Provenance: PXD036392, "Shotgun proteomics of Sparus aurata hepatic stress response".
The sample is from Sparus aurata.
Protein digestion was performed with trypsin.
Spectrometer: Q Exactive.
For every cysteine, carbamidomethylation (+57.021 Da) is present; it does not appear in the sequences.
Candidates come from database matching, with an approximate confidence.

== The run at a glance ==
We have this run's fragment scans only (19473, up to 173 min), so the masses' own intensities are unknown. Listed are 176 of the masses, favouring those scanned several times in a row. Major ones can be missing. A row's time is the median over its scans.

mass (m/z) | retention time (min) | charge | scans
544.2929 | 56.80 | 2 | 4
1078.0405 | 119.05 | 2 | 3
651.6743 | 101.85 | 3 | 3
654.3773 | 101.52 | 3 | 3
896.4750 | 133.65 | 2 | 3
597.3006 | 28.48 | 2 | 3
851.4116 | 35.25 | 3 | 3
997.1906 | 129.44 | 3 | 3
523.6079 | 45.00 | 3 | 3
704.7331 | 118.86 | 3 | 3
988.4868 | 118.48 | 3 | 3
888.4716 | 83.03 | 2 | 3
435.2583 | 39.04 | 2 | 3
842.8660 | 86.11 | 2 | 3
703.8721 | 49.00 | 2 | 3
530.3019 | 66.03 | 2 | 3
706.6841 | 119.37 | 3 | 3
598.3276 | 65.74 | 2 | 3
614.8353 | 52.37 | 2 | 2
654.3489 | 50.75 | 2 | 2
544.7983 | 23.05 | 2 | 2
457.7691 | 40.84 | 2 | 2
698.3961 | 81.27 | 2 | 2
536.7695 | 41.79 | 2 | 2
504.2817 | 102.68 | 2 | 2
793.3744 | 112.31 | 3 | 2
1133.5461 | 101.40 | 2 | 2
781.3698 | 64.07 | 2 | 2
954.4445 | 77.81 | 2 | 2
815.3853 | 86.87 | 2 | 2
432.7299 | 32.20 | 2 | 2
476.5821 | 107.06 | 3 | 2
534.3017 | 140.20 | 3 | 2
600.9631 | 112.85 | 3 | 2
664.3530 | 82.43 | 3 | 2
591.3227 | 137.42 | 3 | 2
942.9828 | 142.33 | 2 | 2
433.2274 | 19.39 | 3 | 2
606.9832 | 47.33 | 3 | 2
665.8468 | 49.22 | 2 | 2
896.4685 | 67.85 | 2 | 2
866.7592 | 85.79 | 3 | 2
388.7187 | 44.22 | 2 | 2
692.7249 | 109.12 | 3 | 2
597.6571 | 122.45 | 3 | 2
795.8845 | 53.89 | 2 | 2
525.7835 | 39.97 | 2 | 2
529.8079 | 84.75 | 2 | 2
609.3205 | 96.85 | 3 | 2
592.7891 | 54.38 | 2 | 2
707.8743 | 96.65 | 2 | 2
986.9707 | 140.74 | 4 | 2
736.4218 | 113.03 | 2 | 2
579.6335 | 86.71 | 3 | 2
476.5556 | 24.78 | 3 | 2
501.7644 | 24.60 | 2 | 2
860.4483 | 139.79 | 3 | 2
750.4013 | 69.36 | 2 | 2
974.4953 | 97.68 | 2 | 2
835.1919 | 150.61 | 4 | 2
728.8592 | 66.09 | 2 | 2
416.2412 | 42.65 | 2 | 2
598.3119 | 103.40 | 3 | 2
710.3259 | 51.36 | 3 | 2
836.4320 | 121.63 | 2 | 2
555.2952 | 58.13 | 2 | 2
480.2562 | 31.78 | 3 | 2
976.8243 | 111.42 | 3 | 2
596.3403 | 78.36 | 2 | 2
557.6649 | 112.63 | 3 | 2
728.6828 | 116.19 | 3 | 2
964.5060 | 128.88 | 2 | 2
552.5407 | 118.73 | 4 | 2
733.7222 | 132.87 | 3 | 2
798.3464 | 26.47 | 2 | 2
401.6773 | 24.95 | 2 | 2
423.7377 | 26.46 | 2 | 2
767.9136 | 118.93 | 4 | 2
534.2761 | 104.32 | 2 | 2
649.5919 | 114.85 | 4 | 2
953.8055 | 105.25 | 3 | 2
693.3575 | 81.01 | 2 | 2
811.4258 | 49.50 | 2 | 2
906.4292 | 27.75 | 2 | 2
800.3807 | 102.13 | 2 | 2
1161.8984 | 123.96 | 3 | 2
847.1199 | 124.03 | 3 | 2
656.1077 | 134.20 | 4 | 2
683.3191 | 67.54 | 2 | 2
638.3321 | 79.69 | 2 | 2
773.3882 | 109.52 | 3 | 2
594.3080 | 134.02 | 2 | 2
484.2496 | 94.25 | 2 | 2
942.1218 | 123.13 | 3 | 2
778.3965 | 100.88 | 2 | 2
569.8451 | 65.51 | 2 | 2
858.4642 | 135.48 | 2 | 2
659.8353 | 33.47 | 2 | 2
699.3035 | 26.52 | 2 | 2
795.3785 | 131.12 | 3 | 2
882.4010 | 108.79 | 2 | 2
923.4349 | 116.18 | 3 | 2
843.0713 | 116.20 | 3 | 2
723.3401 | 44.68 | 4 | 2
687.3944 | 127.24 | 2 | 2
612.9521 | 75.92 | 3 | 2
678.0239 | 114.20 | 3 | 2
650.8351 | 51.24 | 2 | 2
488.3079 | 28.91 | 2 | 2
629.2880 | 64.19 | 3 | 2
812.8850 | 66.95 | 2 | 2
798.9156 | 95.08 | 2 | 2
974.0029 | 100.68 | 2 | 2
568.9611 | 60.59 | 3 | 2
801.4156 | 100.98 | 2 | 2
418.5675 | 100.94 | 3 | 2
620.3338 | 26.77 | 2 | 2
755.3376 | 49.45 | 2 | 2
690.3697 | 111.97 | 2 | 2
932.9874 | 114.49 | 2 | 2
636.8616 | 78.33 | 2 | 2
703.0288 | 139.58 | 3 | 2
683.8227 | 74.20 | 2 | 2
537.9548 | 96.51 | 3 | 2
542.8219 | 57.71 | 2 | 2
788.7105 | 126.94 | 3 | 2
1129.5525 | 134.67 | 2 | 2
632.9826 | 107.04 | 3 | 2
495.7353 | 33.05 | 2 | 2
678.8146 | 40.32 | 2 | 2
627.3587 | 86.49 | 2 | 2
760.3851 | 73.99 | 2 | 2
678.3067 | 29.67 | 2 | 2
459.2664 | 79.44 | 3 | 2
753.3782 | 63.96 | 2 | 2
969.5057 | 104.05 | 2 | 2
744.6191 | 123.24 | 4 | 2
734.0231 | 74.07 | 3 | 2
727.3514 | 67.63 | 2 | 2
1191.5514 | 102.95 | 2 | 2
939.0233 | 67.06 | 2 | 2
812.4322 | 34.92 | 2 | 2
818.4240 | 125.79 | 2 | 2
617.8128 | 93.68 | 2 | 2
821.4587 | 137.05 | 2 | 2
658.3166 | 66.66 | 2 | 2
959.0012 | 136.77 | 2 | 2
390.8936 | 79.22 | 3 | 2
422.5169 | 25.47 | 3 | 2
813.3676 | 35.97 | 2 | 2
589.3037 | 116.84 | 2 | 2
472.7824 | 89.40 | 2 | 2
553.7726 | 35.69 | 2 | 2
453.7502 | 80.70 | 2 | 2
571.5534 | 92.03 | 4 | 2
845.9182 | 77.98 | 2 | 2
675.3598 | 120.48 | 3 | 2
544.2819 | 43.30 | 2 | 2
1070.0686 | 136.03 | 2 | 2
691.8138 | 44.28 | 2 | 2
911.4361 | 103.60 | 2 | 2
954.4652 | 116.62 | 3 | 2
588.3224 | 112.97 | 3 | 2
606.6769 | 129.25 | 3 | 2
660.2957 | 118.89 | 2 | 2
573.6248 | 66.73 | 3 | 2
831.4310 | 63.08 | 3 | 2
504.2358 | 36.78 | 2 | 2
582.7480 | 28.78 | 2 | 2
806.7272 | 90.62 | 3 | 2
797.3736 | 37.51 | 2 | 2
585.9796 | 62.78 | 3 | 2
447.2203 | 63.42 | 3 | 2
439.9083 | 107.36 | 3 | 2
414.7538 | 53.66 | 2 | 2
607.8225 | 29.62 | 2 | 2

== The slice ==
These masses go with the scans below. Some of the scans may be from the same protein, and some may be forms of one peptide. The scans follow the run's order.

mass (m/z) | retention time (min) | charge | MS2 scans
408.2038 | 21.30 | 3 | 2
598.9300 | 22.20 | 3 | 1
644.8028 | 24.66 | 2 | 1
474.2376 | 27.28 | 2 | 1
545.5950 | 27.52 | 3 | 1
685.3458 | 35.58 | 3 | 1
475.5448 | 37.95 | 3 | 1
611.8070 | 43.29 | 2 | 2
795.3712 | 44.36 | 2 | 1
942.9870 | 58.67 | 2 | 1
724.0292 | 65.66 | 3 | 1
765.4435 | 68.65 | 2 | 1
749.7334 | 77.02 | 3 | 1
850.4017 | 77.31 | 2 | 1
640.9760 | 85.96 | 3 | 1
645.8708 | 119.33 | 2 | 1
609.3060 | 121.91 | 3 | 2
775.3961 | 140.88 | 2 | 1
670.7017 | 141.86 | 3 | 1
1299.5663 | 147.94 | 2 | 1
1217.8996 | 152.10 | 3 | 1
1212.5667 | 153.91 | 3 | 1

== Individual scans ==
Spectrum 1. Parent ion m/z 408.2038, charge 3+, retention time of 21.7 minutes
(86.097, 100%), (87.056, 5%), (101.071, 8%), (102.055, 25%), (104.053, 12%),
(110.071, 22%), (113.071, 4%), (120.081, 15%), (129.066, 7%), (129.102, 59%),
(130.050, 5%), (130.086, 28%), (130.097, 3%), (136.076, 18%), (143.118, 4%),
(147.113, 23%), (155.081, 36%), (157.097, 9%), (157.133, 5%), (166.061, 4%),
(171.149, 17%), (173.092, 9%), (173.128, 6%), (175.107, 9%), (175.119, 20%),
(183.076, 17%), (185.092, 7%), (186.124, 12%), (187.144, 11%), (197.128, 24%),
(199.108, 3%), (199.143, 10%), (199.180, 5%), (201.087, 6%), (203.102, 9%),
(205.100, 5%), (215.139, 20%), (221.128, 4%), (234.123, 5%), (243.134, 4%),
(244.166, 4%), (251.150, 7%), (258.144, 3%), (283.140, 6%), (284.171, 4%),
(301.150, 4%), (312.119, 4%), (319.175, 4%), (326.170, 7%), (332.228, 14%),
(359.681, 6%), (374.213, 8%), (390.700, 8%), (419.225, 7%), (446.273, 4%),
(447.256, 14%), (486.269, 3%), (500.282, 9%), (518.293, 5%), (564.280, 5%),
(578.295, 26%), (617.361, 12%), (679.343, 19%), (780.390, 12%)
Ranked matches:
* EAEITTMDGKK (0.99)
Source protein: Fatty acid-binding protein, liver-type (Q4QY75)
Peak identities:
86.097 → L/I immonium
129.102 → y1-18
130.086 → y1-17
578.295 → y5
102.055 → a1
197.128 → internal-IT-18
147.113 → y1
215.139 → internal-IT
679.343 → y6
183.076 → b2-18
447.256 → y4
332.228 → y3
780.390 → y7
104.053 → M immonium
186.124 → internal-GK
187.144 → internal-IT-28
175.107 → internal-TT-28
203.102 → internal-TT
173.092 → a2
390.700 → y7(2+)
185.092 → internal-TT-18
201.087 → b2
301.150 → internal-DGK
312.119 → b3-18
243.134 → internal-EI

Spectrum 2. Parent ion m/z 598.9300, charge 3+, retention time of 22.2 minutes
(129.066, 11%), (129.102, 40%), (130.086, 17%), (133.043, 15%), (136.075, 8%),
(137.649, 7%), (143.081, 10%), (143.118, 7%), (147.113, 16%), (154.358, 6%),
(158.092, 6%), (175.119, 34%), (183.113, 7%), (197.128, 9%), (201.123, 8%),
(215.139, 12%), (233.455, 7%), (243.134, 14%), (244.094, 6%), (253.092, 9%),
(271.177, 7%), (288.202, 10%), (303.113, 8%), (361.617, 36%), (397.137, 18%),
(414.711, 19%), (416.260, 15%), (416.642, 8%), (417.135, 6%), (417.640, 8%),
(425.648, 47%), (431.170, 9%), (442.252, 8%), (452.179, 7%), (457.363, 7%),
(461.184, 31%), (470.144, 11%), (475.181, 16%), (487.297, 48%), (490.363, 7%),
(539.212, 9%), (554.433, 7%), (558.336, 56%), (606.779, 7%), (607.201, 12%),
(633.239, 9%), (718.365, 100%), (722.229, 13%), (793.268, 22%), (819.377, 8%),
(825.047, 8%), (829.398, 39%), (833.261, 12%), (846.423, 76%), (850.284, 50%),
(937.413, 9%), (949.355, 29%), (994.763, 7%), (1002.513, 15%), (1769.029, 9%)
Ranked matches:
* CGHDHDAGVQCAAQIR (0.99)
Source protein: Soluble scavenger receptor cysteine-rich domain-containing protein SSC5D (LOC115573554, A0A671VY82)
Peak identities:
718.365 → y6
846.423 → y7
558.336 → y5
850.284 → b8
487.297 → y4
425.648 → b8(2+)
829.398 → y7-17
361.617 → b6(2+)
175.119 → y1
949.355 → b9
793.268 → b7
397.137 → b7(2+)
475.181 → b9(2+)
416.260 → y3
133.043 → a1
1002.513 → y9
722.229 → b6
607.201 → b5
470.144 → b4
129.066 → internal-AG
143.081 → internal-AA
288.202 → y2
253.092 → internal-HD
431.170 → internal-QCAA
539.212 → b10(2+)
303.113 → internal-CAA
416.642 → b8-18(2+)
271.177 → y2-17
244.094 → internal-DAG
158.092 → y1-17

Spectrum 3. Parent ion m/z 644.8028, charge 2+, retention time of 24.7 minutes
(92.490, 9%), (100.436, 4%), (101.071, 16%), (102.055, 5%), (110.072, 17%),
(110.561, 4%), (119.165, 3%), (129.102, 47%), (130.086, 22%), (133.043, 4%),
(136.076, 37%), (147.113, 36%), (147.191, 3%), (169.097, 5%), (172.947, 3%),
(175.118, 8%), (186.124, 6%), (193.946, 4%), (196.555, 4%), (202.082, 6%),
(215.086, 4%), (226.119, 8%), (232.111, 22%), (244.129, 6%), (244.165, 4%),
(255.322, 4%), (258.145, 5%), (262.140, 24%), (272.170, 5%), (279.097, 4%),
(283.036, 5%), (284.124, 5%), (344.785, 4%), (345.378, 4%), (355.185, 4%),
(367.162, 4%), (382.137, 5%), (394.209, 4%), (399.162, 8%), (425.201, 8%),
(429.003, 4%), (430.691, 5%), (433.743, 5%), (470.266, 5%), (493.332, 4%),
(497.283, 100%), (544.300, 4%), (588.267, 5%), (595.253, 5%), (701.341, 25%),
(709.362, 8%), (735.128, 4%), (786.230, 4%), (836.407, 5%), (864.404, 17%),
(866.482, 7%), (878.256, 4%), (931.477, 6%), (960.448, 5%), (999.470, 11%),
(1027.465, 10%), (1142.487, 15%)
Ranked matches:
* CVGRVEYYDK (0.90)
Source protein: Soluble scavenger receptor cysteine-rich domain-containing protein SSC5D (LOC115573554, A0A671VY82)
Peak identities:
129.102 → y1-18
136.076 → Y immonium
147.113 → y1
701.341 → b6
262.140 → y2
130.086 → y1-17
232.111 → a2
864.404 → b7
1142.487 → b9
999.470 → a8
1027.465 → b8
425.201 → y3
244.129 → y2-18
588.267 → y4
836.407 → a7
102.055 → E immonium
133.043 → a1

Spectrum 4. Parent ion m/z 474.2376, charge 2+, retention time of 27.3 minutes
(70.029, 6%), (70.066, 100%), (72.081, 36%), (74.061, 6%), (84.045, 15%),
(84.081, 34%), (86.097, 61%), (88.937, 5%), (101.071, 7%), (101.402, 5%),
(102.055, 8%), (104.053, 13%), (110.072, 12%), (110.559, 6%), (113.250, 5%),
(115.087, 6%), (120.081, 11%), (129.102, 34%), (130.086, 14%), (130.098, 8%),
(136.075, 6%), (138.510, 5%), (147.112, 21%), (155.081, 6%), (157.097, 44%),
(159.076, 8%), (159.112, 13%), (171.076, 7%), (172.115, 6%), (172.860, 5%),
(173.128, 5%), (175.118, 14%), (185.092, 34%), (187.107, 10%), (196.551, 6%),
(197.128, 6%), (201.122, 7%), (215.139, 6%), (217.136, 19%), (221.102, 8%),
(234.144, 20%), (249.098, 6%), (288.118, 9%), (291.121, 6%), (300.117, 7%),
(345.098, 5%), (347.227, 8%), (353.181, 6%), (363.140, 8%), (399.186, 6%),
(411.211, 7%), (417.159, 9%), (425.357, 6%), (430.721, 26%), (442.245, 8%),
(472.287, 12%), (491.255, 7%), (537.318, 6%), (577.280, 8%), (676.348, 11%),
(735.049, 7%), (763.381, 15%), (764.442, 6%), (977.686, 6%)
Ranked matches:
* SPSVDDISK (0.99)
Source protein: 3-hydroxyisobutyryl-CoA hydrolase (HIBCH, A0A671U7J7)
Peak identities:
70.066 → P immonium
86.097 → L/I immonium
157.097 → a2
72.081 → V immonium
129.102 → y1-18
84.081 → K-17 immonium
185.092 → b2
430.721 → y8(2+)
147.112 → y1
234.144 → y2
763.381 → y7
130.086 → y1-17
159.112 → internal-SV-28
676.348 → y6
187.107 → internal-SV
417.159 → internal-SVDD
347.227 → y3
577.280 → y5
201.122 → internal-IS
353.181 → b4-18
399.186 → internal-PSVD
173.128 → internal-IS-28

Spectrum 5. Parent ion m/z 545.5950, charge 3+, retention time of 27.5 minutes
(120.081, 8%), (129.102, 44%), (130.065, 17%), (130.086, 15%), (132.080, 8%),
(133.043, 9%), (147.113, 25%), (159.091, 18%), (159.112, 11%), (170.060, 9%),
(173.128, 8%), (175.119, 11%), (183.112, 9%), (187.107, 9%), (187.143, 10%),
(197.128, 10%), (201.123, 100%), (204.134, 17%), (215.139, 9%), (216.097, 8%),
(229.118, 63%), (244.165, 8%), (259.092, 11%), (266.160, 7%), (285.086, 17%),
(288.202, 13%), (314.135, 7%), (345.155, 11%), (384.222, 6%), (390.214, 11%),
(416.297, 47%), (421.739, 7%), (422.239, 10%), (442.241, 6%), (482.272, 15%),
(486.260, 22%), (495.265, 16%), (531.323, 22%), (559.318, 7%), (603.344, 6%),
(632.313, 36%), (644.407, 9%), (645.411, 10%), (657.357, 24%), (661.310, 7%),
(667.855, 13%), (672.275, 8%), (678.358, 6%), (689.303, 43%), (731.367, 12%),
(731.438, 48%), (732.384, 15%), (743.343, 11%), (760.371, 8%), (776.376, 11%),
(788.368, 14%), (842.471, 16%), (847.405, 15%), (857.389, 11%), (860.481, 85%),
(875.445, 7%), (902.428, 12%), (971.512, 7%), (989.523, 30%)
Ranked matches:
* CSGRVEVSQGGQWGK (0.99)
Source protein: Soluble scavenger receptor cysteine-rich domain-containing protein SSC5D (LOC115573554, A0A671VY82)
Peak identities:
129.102 → y1-18
689.303 → b6
632.313 → y6
147.113 → y1
159.091 → W immonium
204.134 → y2
847.405 → y8
130.086 → y1-17
788.368 → b7
743.343 → y7-17
857.389 → b8-18
390.214 → y3
345.155 → b6(2+)
187.107 → y2-17
133.043 → a1
672.275 → b6-17
760.371 → y7
661.310 → a6
442.241 → internal-GRVE

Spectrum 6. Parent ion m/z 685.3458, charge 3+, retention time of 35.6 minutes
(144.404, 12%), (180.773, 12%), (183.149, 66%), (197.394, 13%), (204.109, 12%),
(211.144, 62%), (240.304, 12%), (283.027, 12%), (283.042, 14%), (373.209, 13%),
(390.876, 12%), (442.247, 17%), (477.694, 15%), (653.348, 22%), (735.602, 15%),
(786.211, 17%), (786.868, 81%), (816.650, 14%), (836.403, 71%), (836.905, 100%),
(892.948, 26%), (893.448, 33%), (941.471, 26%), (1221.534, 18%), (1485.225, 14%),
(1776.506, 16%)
Ranked matches:
* TAPLVGSTELSTDDRAHQR (0.60)
* something unlisted (0.40)
Source protein: SEC24 homolog D, COPII coat complex component (SEC24D, A0A671YUA6), if the peptide is right
Peak identities:
836.905 → y15(2+) isotope
786.868 → y14(2+)
836.403 → y15(2+)
893.448 → y16(2+) isotope
892.948 → y16(2+)
941.471 → y17(2+)

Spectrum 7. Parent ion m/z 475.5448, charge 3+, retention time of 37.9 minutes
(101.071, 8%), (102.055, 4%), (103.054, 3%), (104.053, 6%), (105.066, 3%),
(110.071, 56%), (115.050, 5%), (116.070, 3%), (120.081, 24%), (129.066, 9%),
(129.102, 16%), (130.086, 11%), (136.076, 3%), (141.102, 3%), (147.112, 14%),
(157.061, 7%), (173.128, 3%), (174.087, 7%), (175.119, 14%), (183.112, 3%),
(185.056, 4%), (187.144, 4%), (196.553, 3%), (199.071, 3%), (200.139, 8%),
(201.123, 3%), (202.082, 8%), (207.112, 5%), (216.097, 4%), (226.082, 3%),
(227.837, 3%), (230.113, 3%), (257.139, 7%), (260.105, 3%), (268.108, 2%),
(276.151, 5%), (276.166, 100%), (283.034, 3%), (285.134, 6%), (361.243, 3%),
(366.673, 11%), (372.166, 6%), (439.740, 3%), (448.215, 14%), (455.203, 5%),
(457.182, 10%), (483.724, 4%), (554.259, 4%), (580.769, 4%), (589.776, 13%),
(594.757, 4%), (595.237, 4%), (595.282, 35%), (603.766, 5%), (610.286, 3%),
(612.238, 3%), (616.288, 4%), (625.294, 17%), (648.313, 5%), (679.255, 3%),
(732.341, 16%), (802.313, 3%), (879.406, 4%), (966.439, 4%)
Ranked matches:
* NSQESFHFGDTR (0.99)
Source protein: a variant or close relative of Soluble scavenger receptor cysteine-rich domain-containing protein SSC5D (LOC115573554, A0A671VY82)
Peak identities:
276.166 → y2
110.071 → H immonium
595.282 → y5
120.081 → F immonium
732.341 → y6
175.119 → y1
448.215 → y4
366.673 → y6(2+)
457.182 → internal-HFGD
101.071 → Q immonium
202.082 → b2
174.087 → a2
257.139 → internal-FH-28
285.134 → internal-FH
372.166 → internal-SFH
603.766 → y10-17(2+)
483.724 → y8(2+)
216.097 → y4-17(2+)
185.056 → b2-17
102.055 → E immonium
879.406 → y7
966.439 → y8

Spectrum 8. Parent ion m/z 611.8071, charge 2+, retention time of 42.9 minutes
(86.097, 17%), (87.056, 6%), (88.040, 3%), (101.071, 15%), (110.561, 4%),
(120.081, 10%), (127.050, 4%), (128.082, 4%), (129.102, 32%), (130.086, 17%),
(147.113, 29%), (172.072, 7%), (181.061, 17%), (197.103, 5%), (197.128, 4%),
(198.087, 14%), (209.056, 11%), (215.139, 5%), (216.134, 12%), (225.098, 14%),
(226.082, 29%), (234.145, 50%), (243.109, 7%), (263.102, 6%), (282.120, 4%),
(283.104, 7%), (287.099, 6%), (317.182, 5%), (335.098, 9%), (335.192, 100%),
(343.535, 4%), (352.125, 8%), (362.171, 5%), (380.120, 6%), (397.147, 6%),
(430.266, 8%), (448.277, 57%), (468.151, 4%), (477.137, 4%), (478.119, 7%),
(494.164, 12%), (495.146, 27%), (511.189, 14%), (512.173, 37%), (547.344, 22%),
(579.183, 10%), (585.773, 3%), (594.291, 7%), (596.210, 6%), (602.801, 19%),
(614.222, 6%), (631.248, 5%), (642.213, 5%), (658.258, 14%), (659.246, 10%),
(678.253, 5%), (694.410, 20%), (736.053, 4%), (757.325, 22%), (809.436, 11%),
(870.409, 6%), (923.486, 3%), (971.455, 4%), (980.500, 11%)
Ranked matches:
* QNGNDFVITSK (0.99)
Source protein: Fatty acid-binding protein, liver-type (Q4QY75)
Peak identities:
335.192 → y3
448.277 → y4
234.145 → y2
512.173 → b5-17
129.102 → y1-18
226.082 → b2-17
147.113 → y1
547.344 → y5
757.325 → b7-18
694.410 → y6
602.801 → precursor-18(2+)
130.086 → y1-17
86.097 → L/I immonium
101.071 → a1
511.189 → b5-18
658.258 → b6-18
225.098 → b2-18
216.134 → y2-18
980.500 → y9
809.436 → y7
120.081 → F immonium
659.246 → b6-17
430.266 → y4-18
172.072 → internal-NG
283.104 → b3-17
243.109 → b2
87.056 → N immonium
287.099 → internal-GND
397.147 → b4-17
870.409 → b8-18
263.102 → internal-DF
317.182 → y3-18
362.171 → internal-DFV
215.139 → internal-IT
197.128 → internal-IT-18
282.120 → b3-18
971.455 → b9-18
88.040 → D immonium
923.486 → y8

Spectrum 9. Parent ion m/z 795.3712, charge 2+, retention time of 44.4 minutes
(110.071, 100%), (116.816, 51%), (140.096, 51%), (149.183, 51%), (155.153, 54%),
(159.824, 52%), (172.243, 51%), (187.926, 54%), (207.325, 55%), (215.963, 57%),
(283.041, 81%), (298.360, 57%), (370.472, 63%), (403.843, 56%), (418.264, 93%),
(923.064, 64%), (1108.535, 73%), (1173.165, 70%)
Ranked matches:
* NTHESFHFGDTGLK (0.60)
* something unlisted (0.40)
Source protein: Soluble scavenger receptor cysteine-rich domain-containing protein SSC5D (LOC115573554, A0A671VY82), if the peptide is right
Peak identities:
110.071 → H immonium
418.264 → y4
1108.535 → y10

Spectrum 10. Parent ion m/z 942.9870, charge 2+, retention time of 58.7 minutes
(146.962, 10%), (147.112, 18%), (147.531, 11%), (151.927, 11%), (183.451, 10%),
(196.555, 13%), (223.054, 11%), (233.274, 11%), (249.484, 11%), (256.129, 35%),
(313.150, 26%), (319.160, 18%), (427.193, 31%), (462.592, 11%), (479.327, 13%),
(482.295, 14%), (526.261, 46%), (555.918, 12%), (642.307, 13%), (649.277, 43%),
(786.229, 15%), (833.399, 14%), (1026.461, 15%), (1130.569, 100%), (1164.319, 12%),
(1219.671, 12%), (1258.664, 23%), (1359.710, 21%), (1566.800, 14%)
Ranked matches:
* (+27.99)-QVGNVTKPTVAISQDGDK (0.90)
Source protein: Cellular retinoic acid-binding protein 1 (FABP7, A0A671TSV1)
Peak identities:
1130.569 → y11
526.261 → b5
649.277 → y6
256.129 → b2
427.193 → b4
313.150 → b3
1258.664 → y12
1359.710 → y13
319.160 → y3
147.112 → y1
1566.800 → b15
833.399 → y8
482.295 → internal-PTVAI
1219.671 → b12-17

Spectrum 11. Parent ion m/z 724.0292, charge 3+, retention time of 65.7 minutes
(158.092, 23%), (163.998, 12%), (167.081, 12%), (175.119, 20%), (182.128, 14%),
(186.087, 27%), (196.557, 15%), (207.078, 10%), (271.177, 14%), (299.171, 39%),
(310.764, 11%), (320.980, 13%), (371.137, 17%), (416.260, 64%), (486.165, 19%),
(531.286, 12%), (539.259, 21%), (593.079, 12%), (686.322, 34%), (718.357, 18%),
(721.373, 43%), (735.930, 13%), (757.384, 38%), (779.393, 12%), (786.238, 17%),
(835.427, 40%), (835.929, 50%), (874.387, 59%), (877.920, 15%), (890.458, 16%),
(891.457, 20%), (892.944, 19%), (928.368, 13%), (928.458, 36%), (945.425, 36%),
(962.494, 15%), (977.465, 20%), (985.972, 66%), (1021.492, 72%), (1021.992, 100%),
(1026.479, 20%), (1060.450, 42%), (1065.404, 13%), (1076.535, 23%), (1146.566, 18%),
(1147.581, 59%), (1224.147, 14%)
Ranked matches:
* KADADLDNSVERVPEDLAGR (0.99)
Source protein: Soluble scavenger receptor cysteine-rich domain-containing protein SSC5D (LOC115573554, A0A671VY82)
Peak identities:
1021.992 → y19(2+) isotope
1021.492 → y19(2+)
985.972 → y18(2+)
416.260 → y4
835.929 → y15(2+) isotope
721.373 → y13(2+)
835.427 → y15(2+)
757.384 → y7
928.458 → y17(2+)
158.092 → y1-17
977.465 → y18-17(2+)
175.119 → y1
892.944 → y16(2+)
718.357 → precursor-17(3+)
877.920 → b16(2+)
182.128 → b2-18
531.286 → y5
Likely interfering peptide: EMQDAGMFYSNR (2+, m/z 724.80): y4 539.259, y5 686.322, y7 874.387, y8 945.425, y9 1060.450

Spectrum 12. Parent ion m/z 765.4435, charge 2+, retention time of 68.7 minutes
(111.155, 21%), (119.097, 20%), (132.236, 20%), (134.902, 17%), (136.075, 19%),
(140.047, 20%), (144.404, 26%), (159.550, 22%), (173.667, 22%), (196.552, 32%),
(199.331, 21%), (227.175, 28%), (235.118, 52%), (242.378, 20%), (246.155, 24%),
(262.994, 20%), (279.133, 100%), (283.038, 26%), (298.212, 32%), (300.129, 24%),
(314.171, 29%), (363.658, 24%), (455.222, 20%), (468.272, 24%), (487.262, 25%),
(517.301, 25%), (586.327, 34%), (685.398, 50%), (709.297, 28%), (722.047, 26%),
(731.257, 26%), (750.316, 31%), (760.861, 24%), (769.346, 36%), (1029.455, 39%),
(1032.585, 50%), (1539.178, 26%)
Ranked matches:
* LLAEAPHIVVGTPGR (0.99)
Source protein: RNA helicase (LOC115589498, A0A671XKQ0)
Peak identities:
685.398 → y7
1032.585 → y10
586.327 → y6
298.212 → b3
314.171 → internal-LAE
227.175 → b2
487.262 → y5
468.272 → y9(2+)

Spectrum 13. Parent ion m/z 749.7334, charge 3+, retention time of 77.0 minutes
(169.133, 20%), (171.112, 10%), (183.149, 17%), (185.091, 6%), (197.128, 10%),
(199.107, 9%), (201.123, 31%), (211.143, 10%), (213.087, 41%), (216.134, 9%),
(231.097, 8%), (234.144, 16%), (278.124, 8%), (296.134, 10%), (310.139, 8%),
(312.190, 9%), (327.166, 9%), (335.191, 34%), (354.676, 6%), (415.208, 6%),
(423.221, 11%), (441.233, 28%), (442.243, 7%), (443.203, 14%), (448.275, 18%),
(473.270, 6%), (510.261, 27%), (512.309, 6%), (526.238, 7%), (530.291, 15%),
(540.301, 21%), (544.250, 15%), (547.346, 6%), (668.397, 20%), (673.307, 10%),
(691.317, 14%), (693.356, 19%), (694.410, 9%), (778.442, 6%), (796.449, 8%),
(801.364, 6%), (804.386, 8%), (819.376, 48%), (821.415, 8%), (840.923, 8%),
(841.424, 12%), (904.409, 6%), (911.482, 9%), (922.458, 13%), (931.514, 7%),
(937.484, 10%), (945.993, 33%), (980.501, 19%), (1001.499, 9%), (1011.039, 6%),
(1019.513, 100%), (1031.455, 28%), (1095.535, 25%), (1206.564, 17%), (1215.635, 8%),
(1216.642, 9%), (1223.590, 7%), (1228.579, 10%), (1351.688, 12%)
Compared with scan 8, the neutral mass is about 1024.58 Da heavier. Shared peaks include scan 8's y2, y3, y4, y5, y6 and y9.
Ranked matches:
* DIKPITEVKQN(+0.98)GNDFVITSK (0.98)
Source protein: Fatty acid-binding protein, liver-type (Q4QY75)
Peak identities:
335.191 → y3
945.993 → y17(2+)
201.123 → a2
441.233 → internal-PITE
1095.535 → y10
540.301 → internal-PITEV
668.397 → b6
980.501 → y9
448.275 → y4
1206.564 → y11-17
234.144 → y2
841.424 → y15(2+) isotope
1351.688 → y12
937.484 → y17-17(2+)
216.134 → y2-18
312.190 → internal-PIT
694.410 → y6
840.923 → y15(2+)
1223.590 → y11
547.346 → y5

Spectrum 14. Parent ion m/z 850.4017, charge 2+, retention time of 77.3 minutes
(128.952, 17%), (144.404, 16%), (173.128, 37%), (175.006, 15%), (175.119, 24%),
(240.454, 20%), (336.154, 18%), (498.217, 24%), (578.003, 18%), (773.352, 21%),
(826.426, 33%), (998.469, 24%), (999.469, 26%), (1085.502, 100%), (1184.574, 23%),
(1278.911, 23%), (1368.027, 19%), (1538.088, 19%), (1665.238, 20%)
Ranked matches:
* SLEDAVSGDTSGMFKR (0.90)
Source protein: Annexin (ANXA4, A0A671WMU2)
Peak identities:
1085.502 → y10
173.128 → a2
826.426 → y7
999.469 → y9 isotope
998.469 → y9
175.119 → y1
498.217 → b5-18
1184.574 → y11

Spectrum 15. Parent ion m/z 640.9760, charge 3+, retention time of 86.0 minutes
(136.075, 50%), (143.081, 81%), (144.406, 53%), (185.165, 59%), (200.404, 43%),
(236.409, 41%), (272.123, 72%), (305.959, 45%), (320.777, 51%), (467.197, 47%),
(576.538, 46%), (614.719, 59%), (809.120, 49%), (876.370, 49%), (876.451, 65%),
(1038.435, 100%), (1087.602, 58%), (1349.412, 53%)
Ranked matches:
* AAELVTANLSEYESHMR (0.60)
* something unlisted (0.40)
Source protein: Selenocysteine lyase (SCLY, A0A671W1B2), if the peptide is right
Peak identities:
1038.435 → y8
143.081 → b2
272.123 → b3
136.075 → Y immonium
467.197 → y7-18(2+)

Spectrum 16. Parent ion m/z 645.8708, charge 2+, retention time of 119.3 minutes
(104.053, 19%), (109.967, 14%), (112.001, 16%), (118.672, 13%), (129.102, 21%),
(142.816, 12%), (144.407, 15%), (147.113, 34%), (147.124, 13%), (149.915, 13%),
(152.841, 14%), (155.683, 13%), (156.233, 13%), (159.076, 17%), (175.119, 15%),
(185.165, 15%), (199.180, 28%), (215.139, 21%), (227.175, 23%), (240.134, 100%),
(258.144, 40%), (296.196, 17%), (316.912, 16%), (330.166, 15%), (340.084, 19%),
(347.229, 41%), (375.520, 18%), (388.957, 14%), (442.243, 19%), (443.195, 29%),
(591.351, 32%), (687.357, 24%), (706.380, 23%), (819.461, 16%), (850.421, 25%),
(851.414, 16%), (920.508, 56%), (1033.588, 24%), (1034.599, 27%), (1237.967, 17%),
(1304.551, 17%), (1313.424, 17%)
Ranked matches:
* GTVLTLDMLTVK (0.99)
Source protein: N-acetylneuraminate-9-phosphate synthase (NANS, A0A671UX62)
Peak identities:
240.134 → b3-18
920.508 → y8
347.229 → y3
258.144 → b3
147.113 → y1
591.351 → y5
1034.599 → y9 isotope
1033.588 → y9
706.380 → y6
215.139 → internal-LT
129.102 → y1-18
104.053 → M immonium
159.076 → b2
819.461 → y7
330.166 → internal-TLD

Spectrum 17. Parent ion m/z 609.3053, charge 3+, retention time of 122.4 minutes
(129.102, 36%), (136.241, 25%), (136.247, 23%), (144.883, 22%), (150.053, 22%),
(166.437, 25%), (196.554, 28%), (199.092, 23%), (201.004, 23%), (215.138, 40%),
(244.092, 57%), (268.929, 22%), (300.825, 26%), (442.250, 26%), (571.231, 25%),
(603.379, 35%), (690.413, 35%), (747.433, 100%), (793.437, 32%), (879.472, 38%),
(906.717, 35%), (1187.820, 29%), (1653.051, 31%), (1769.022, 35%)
Ranked matches:
* GGEMIETLTM(+15.99)GSTTLIR (0.75)
* GGEM(+15.99)IETLTMGSTTLIR (0.15)
The peaks do not settle the modification site.
Source protein: Fatty acid-binding protein, liver-type (Q4QY75)
Peak identities under the best match:
747.433 → y7
244.092 → b3
603.379 → y5
690.413 → y6

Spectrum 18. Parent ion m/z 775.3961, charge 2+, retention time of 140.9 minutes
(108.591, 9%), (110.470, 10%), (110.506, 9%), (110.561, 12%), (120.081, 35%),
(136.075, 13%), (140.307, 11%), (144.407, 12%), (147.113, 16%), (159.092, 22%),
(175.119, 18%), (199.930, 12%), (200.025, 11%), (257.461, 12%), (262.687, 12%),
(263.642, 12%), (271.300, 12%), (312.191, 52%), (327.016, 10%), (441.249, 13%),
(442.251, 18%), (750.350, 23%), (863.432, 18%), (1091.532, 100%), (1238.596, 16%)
Ranked matches:
* TPLFPMLFGGGQER (0.90)
Source protein: Selenocysteine lyase (SCLY, A0A671W1B2)
Peak identities:
1091.532 → y10
312.191 → b3
120.081 → F immonium
750.350 → y7
863.432 → y8
175.119 → y1
1238.596 → y11
441.249 → b4-18

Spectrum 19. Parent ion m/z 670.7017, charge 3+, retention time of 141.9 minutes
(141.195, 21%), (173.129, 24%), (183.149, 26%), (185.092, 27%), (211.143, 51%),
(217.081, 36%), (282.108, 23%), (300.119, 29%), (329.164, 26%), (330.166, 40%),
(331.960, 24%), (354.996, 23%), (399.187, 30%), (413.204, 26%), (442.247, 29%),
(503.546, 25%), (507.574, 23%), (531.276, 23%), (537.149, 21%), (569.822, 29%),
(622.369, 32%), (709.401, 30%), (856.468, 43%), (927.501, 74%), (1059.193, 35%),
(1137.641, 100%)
Ranked matches:
* ETSLSELLPLAFSPAHLGK (0.90)
Source protein: Cytidine deaminase (zgc:103586, A0A671UIU3)
Peak identities:
1137.641 → y11
927.501 → y9
856.468 → y8
330.166 → internal-LSE
622.369 → y6
709.401 → y7
300.119 → b3-18
413.204 → b4-18

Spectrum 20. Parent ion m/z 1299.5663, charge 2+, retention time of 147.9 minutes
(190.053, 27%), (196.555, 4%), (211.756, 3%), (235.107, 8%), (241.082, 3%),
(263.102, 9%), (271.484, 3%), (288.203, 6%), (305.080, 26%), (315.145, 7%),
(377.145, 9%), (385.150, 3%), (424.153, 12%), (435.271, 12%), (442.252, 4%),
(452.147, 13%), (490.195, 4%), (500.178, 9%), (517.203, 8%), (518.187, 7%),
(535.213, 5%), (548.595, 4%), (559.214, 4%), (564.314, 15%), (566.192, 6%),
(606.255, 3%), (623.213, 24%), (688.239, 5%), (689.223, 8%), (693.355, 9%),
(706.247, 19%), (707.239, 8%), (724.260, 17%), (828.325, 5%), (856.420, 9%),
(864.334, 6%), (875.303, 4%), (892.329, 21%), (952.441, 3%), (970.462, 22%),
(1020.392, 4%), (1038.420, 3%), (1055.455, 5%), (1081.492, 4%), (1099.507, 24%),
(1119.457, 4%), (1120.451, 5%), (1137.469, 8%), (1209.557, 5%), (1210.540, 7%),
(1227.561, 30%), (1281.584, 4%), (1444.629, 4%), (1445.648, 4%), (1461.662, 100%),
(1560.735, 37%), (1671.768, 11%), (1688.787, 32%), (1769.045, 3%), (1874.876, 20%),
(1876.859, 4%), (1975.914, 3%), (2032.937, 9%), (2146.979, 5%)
Ranked matches:
* (+42.01)-M(+15.99)DFNGTWQVYAQENYEEFLR (0.99)
Source protein: Fatty acid-binding protein, liver-type (Q4QY75)
Peak identities:
1461.662 → y11
1560.735 → y12
1688.787 → y13
1227.561 → y9
190.053 → b1
305.080 → b2
1099.507 → y8
623.213 → b5
970.462 → y7
892.329 → b7-18
1874.876 → y14
706.247 → b6-18
724.260 → b6
564.314 → y4
452.147 → b3
435.271 → y3
424.153 → a3
1671.768 → y13-17
377.145 → internal-DFN
856.420 → y6
693.355 → y5
263.102 → internal-DF
2032.937 → y16
1137.469 → b9
707.239 → b6-17
235.107 → internal-YA
315.145 → internal-WQ
1210.540 → y9-17
288.203 → y2
566.192 → b4
1209.557 → y9-18
535.213 → internal-QENY
2146.979 → y17
1120.451 → b9-18 isotope
559.214 → b5-64
1119.457 → b9-18
1281.584 → y10-17
1081.492 → y8-18
1020.392 → b8-18
1444.629 → y11-17
1975.914 → y15
241.082 → b2-64

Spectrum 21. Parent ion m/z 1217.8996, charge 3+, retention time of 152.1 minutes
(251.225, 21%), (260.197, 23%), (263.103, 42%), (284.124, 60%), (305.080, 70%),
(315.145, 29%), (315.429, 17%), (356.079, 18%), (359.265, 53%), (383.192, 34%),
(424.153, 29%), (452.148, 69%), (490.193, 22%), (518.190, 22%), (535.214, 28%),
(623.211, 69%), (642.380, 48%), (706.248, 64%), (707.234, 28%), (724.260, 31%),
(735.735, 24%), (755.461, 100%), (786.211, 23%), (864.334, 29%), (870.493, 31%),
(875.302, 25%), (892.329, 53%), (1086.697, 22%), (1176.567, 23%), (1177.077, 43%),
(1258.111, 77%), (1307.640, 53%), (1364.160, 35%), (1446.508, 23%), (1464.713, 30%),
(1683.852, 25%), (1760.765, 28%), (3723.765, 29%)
Compared with scan 20, the neutral mass is about 1053.56 Da heavier. Recurring here: that scan's b2, b3, b5 and b6.
Ranked matches:
* (+42.01)-M(+15.99)DFNGTWQVYAQENYEEFLRAMDLPADVIK (0.90)
Source protein: a variant or close relative of Fatty acid-binding protein, liver-type (Q4QY75)
Peak identities:
755.461 → y7
1258.111 → y21(2+)
305.080 → b2
452.148 → b3
623.211 → b5
706.248 → b6-18
284.124 → internal-PAD
359.265 → y3
1307.640 → y22(2+)
892.329 → b7-18
642.380 → y6
263.103 → internal-DF
383.192 → internal-PADV
724.260 → b6
870.493 → y8
1464.713 → y24(2+)
424.153 → a3
315.145 → internal-WQ
535.214 → internal-QENY
707.234 → b6-17
260.197 → y2

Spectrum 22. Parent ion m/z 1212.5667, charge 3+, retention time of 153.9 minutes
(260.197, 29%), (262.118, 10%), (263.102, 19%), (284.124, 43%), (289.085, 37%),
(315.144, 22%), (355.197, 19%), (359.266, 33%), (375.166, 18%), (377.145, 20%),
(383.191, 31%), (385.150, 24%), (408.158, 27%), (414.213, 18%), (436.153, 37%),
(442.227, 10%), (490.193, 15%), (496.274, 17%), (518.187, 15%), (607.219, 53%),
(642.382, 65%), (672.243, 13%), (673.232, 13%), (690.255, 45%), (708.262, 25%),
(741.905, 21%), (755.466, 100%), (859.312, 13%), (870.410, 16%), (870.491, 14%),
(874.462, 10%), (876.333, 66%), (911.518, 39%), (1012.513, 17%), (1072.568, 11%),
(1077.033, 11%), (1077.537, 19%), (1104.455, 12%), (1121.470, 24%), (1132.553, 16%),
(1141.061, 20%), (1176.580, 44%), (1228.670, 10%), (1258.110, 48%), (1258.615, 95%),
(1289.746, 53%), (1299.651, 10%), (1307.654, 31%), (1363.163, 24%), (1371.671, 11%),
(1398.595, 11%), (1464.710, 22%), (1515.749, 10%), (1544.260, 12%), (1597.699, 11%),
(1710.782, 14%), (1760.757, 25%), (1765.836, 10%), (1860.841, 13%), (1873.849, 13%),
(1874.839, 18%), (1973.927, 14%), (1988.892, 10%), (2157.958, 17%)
Relative to scan 21, this peptide measures about 16.00 Da lighter. Recurring here: that scan's y2, y3, y6, y7, y8, y21(2+), y22(2+) and y24(2+). Shifted by that mass: that scan's b2 to 289.085, b3 to 436.153, b5 to 607.219, b6 to 708.262.
Ranked matches:
* (+42.01)-MDFNGTWQVYAQENYEEFLRAMDLPADVIK (0.99)
Source protein: a variant or close relative of Fatty acid-binding protein, liver-type (Q4QY75)
Peak identities:
755.466 → y7
1258.615 → y21(2+) isotope
876.333 → b7-18
642.382 → y6
607.219 → b5
1258.110 → y21(2+)
690.255 → b6-18
1176.580 → y20(2+)
284.124 → internal-PAD
436.153 → b3
289.085 → b2
359.266 → y3
1307.654 → y22(2+)
383.191 → internal-PADV
260.197 → y2
408.158 → a3
708.262 → b6
1363.163 → y23-17(2+)
1121.470 → b9
315.144 → internal-WQ
1464.710 → y24(2+)
1141.061 → y19(2+)
377.145 → internal-DFN
263.102 → internal-DF
1077.537 → y18(2+) isotope
414.213 → internal-WQV
496.274 → internal-PADVI
1012.513 → y17(2+)
1132.553 → y19-17(2+)
870.491 → y8
1077.033 → y18(2+)
1371.671 → y23(2+)
1072.568 → y10
1228.670 → y11
262.118 → internal-FN

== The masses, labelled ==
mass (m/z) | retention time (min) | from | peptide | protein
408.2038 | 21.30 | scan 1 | EAEITTMDGKK | Fatty acid-binding protein, liver-type (Q4QY75)
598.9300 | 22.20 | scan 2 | CGHDHDAGVQCAAQIR | Soluble scavenger receptor cysteine-rich domain-containing protein SSC5D (A0A671VY82)
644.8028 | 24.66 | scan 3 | CVGRVEYYDK | Soluble scavenger receptor cysteine-rich domain-containing protein SSC5D (A0A671VY82)
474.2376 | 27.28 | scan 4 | SPSVDDISK | HIBCH
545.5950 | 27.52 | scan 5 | CSGRVEVSQGGQWGK | Soluble scavenger receptor cysteine-rich domain-containing protein SSC5D (A0A671VY82)
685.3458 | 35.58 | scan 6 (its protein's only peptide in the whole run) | TAPLVGSTELSTDDRAHQR (uncertain) | SEC24D, if the peptide is right (rests on one peptide)
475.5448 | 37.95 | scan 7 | NSQESFHFGDTR | a variant or close relative of Soluble scavenger receptor cysteine-rich domain-containing protein SSC5D (A0A671VY82)
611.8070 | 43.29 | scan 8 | QNGNDFVITSK | Fatty acid-binding protein, liver-type (Q4QY75)
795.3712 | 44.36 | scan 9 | NTHESFHFGDTGLK (uncertain) | Soluble scavenger receptor cysteine-rich domain-containing protein SSC5D (A0A671VY82), if the peptide is right
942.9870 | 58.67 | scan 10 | (+27.99)-QVGNVTKPTVAISQDGDK | FABP7
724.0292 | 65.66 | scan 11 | KADADLDNSVERVPEDLAGR | Soluble scavenger receptor cysteine-rich domain-containing protein SSC5D (A0A671VY82)
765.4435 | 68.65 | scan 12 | LLAEAPHIVVGTPGR | RNA helicase (A0A671XKQ0)
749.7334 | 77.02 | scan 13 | DIKPITEVKQN(+0.98)GNDFVITSK | Fatty acid-binding protein, liver-type (Q4QY75)
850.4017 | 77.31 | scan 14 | SLEDAVSGDTSGMFKR | ANXA4
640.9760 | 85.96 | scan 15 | AAELVTANLSEYESHMR (uncertain) | SCLY, if the peptide is right
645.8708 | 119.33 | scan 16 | GTVLTLDMLTVK | NANS
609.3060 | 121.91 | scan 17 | GGEMIETLTM(+15.99)GSTTLIR (site uncertain) | Fatty acid-binding protein, liver-type (Q4QY75)
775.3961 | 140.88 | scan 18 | TPLFPMLFGGGQER | SCLY
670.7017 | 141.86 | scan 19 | ETSLSELLPLAFSPAHLGK | Cytidine deaminase (A0A671UIU3)
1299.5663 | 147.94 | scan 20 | (+42.01)-M(+15.99)DFNGTWQVYAQENYEEFLR | Fatty acid-binding protein, liver-type (Q4QY75)
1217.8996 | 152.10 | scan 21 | (+42.01)-M(+15.99)DFNGTWQVYAQENYEEFLRAMDLPADVIK | a variant or close relative of Fatty acid-binding protein, liver-type (Q4QY75)
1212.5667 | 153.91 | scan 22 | (+42.01)-MDFNGTWQVYAQENYEEFLRAMDLPADVIK | a variant or close relative of Fatty acid-binding protein, liver-type (Q4QY75)

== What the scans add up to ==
- Scans 1, 8, 13, 17, 20, 21 and 22: 6 peptides of Fatty acid-binding protein, liver-type (Q4QY75) or of its close relatives.
- Scans 2, 3, 5, 7 and 11: 5 peptides of Soluble scavenger receptor cysteine-rich domain-containing protein SSC5D (LOC115573554, A0A671VY82) or of its close relatives. Scan 9 may belong here too.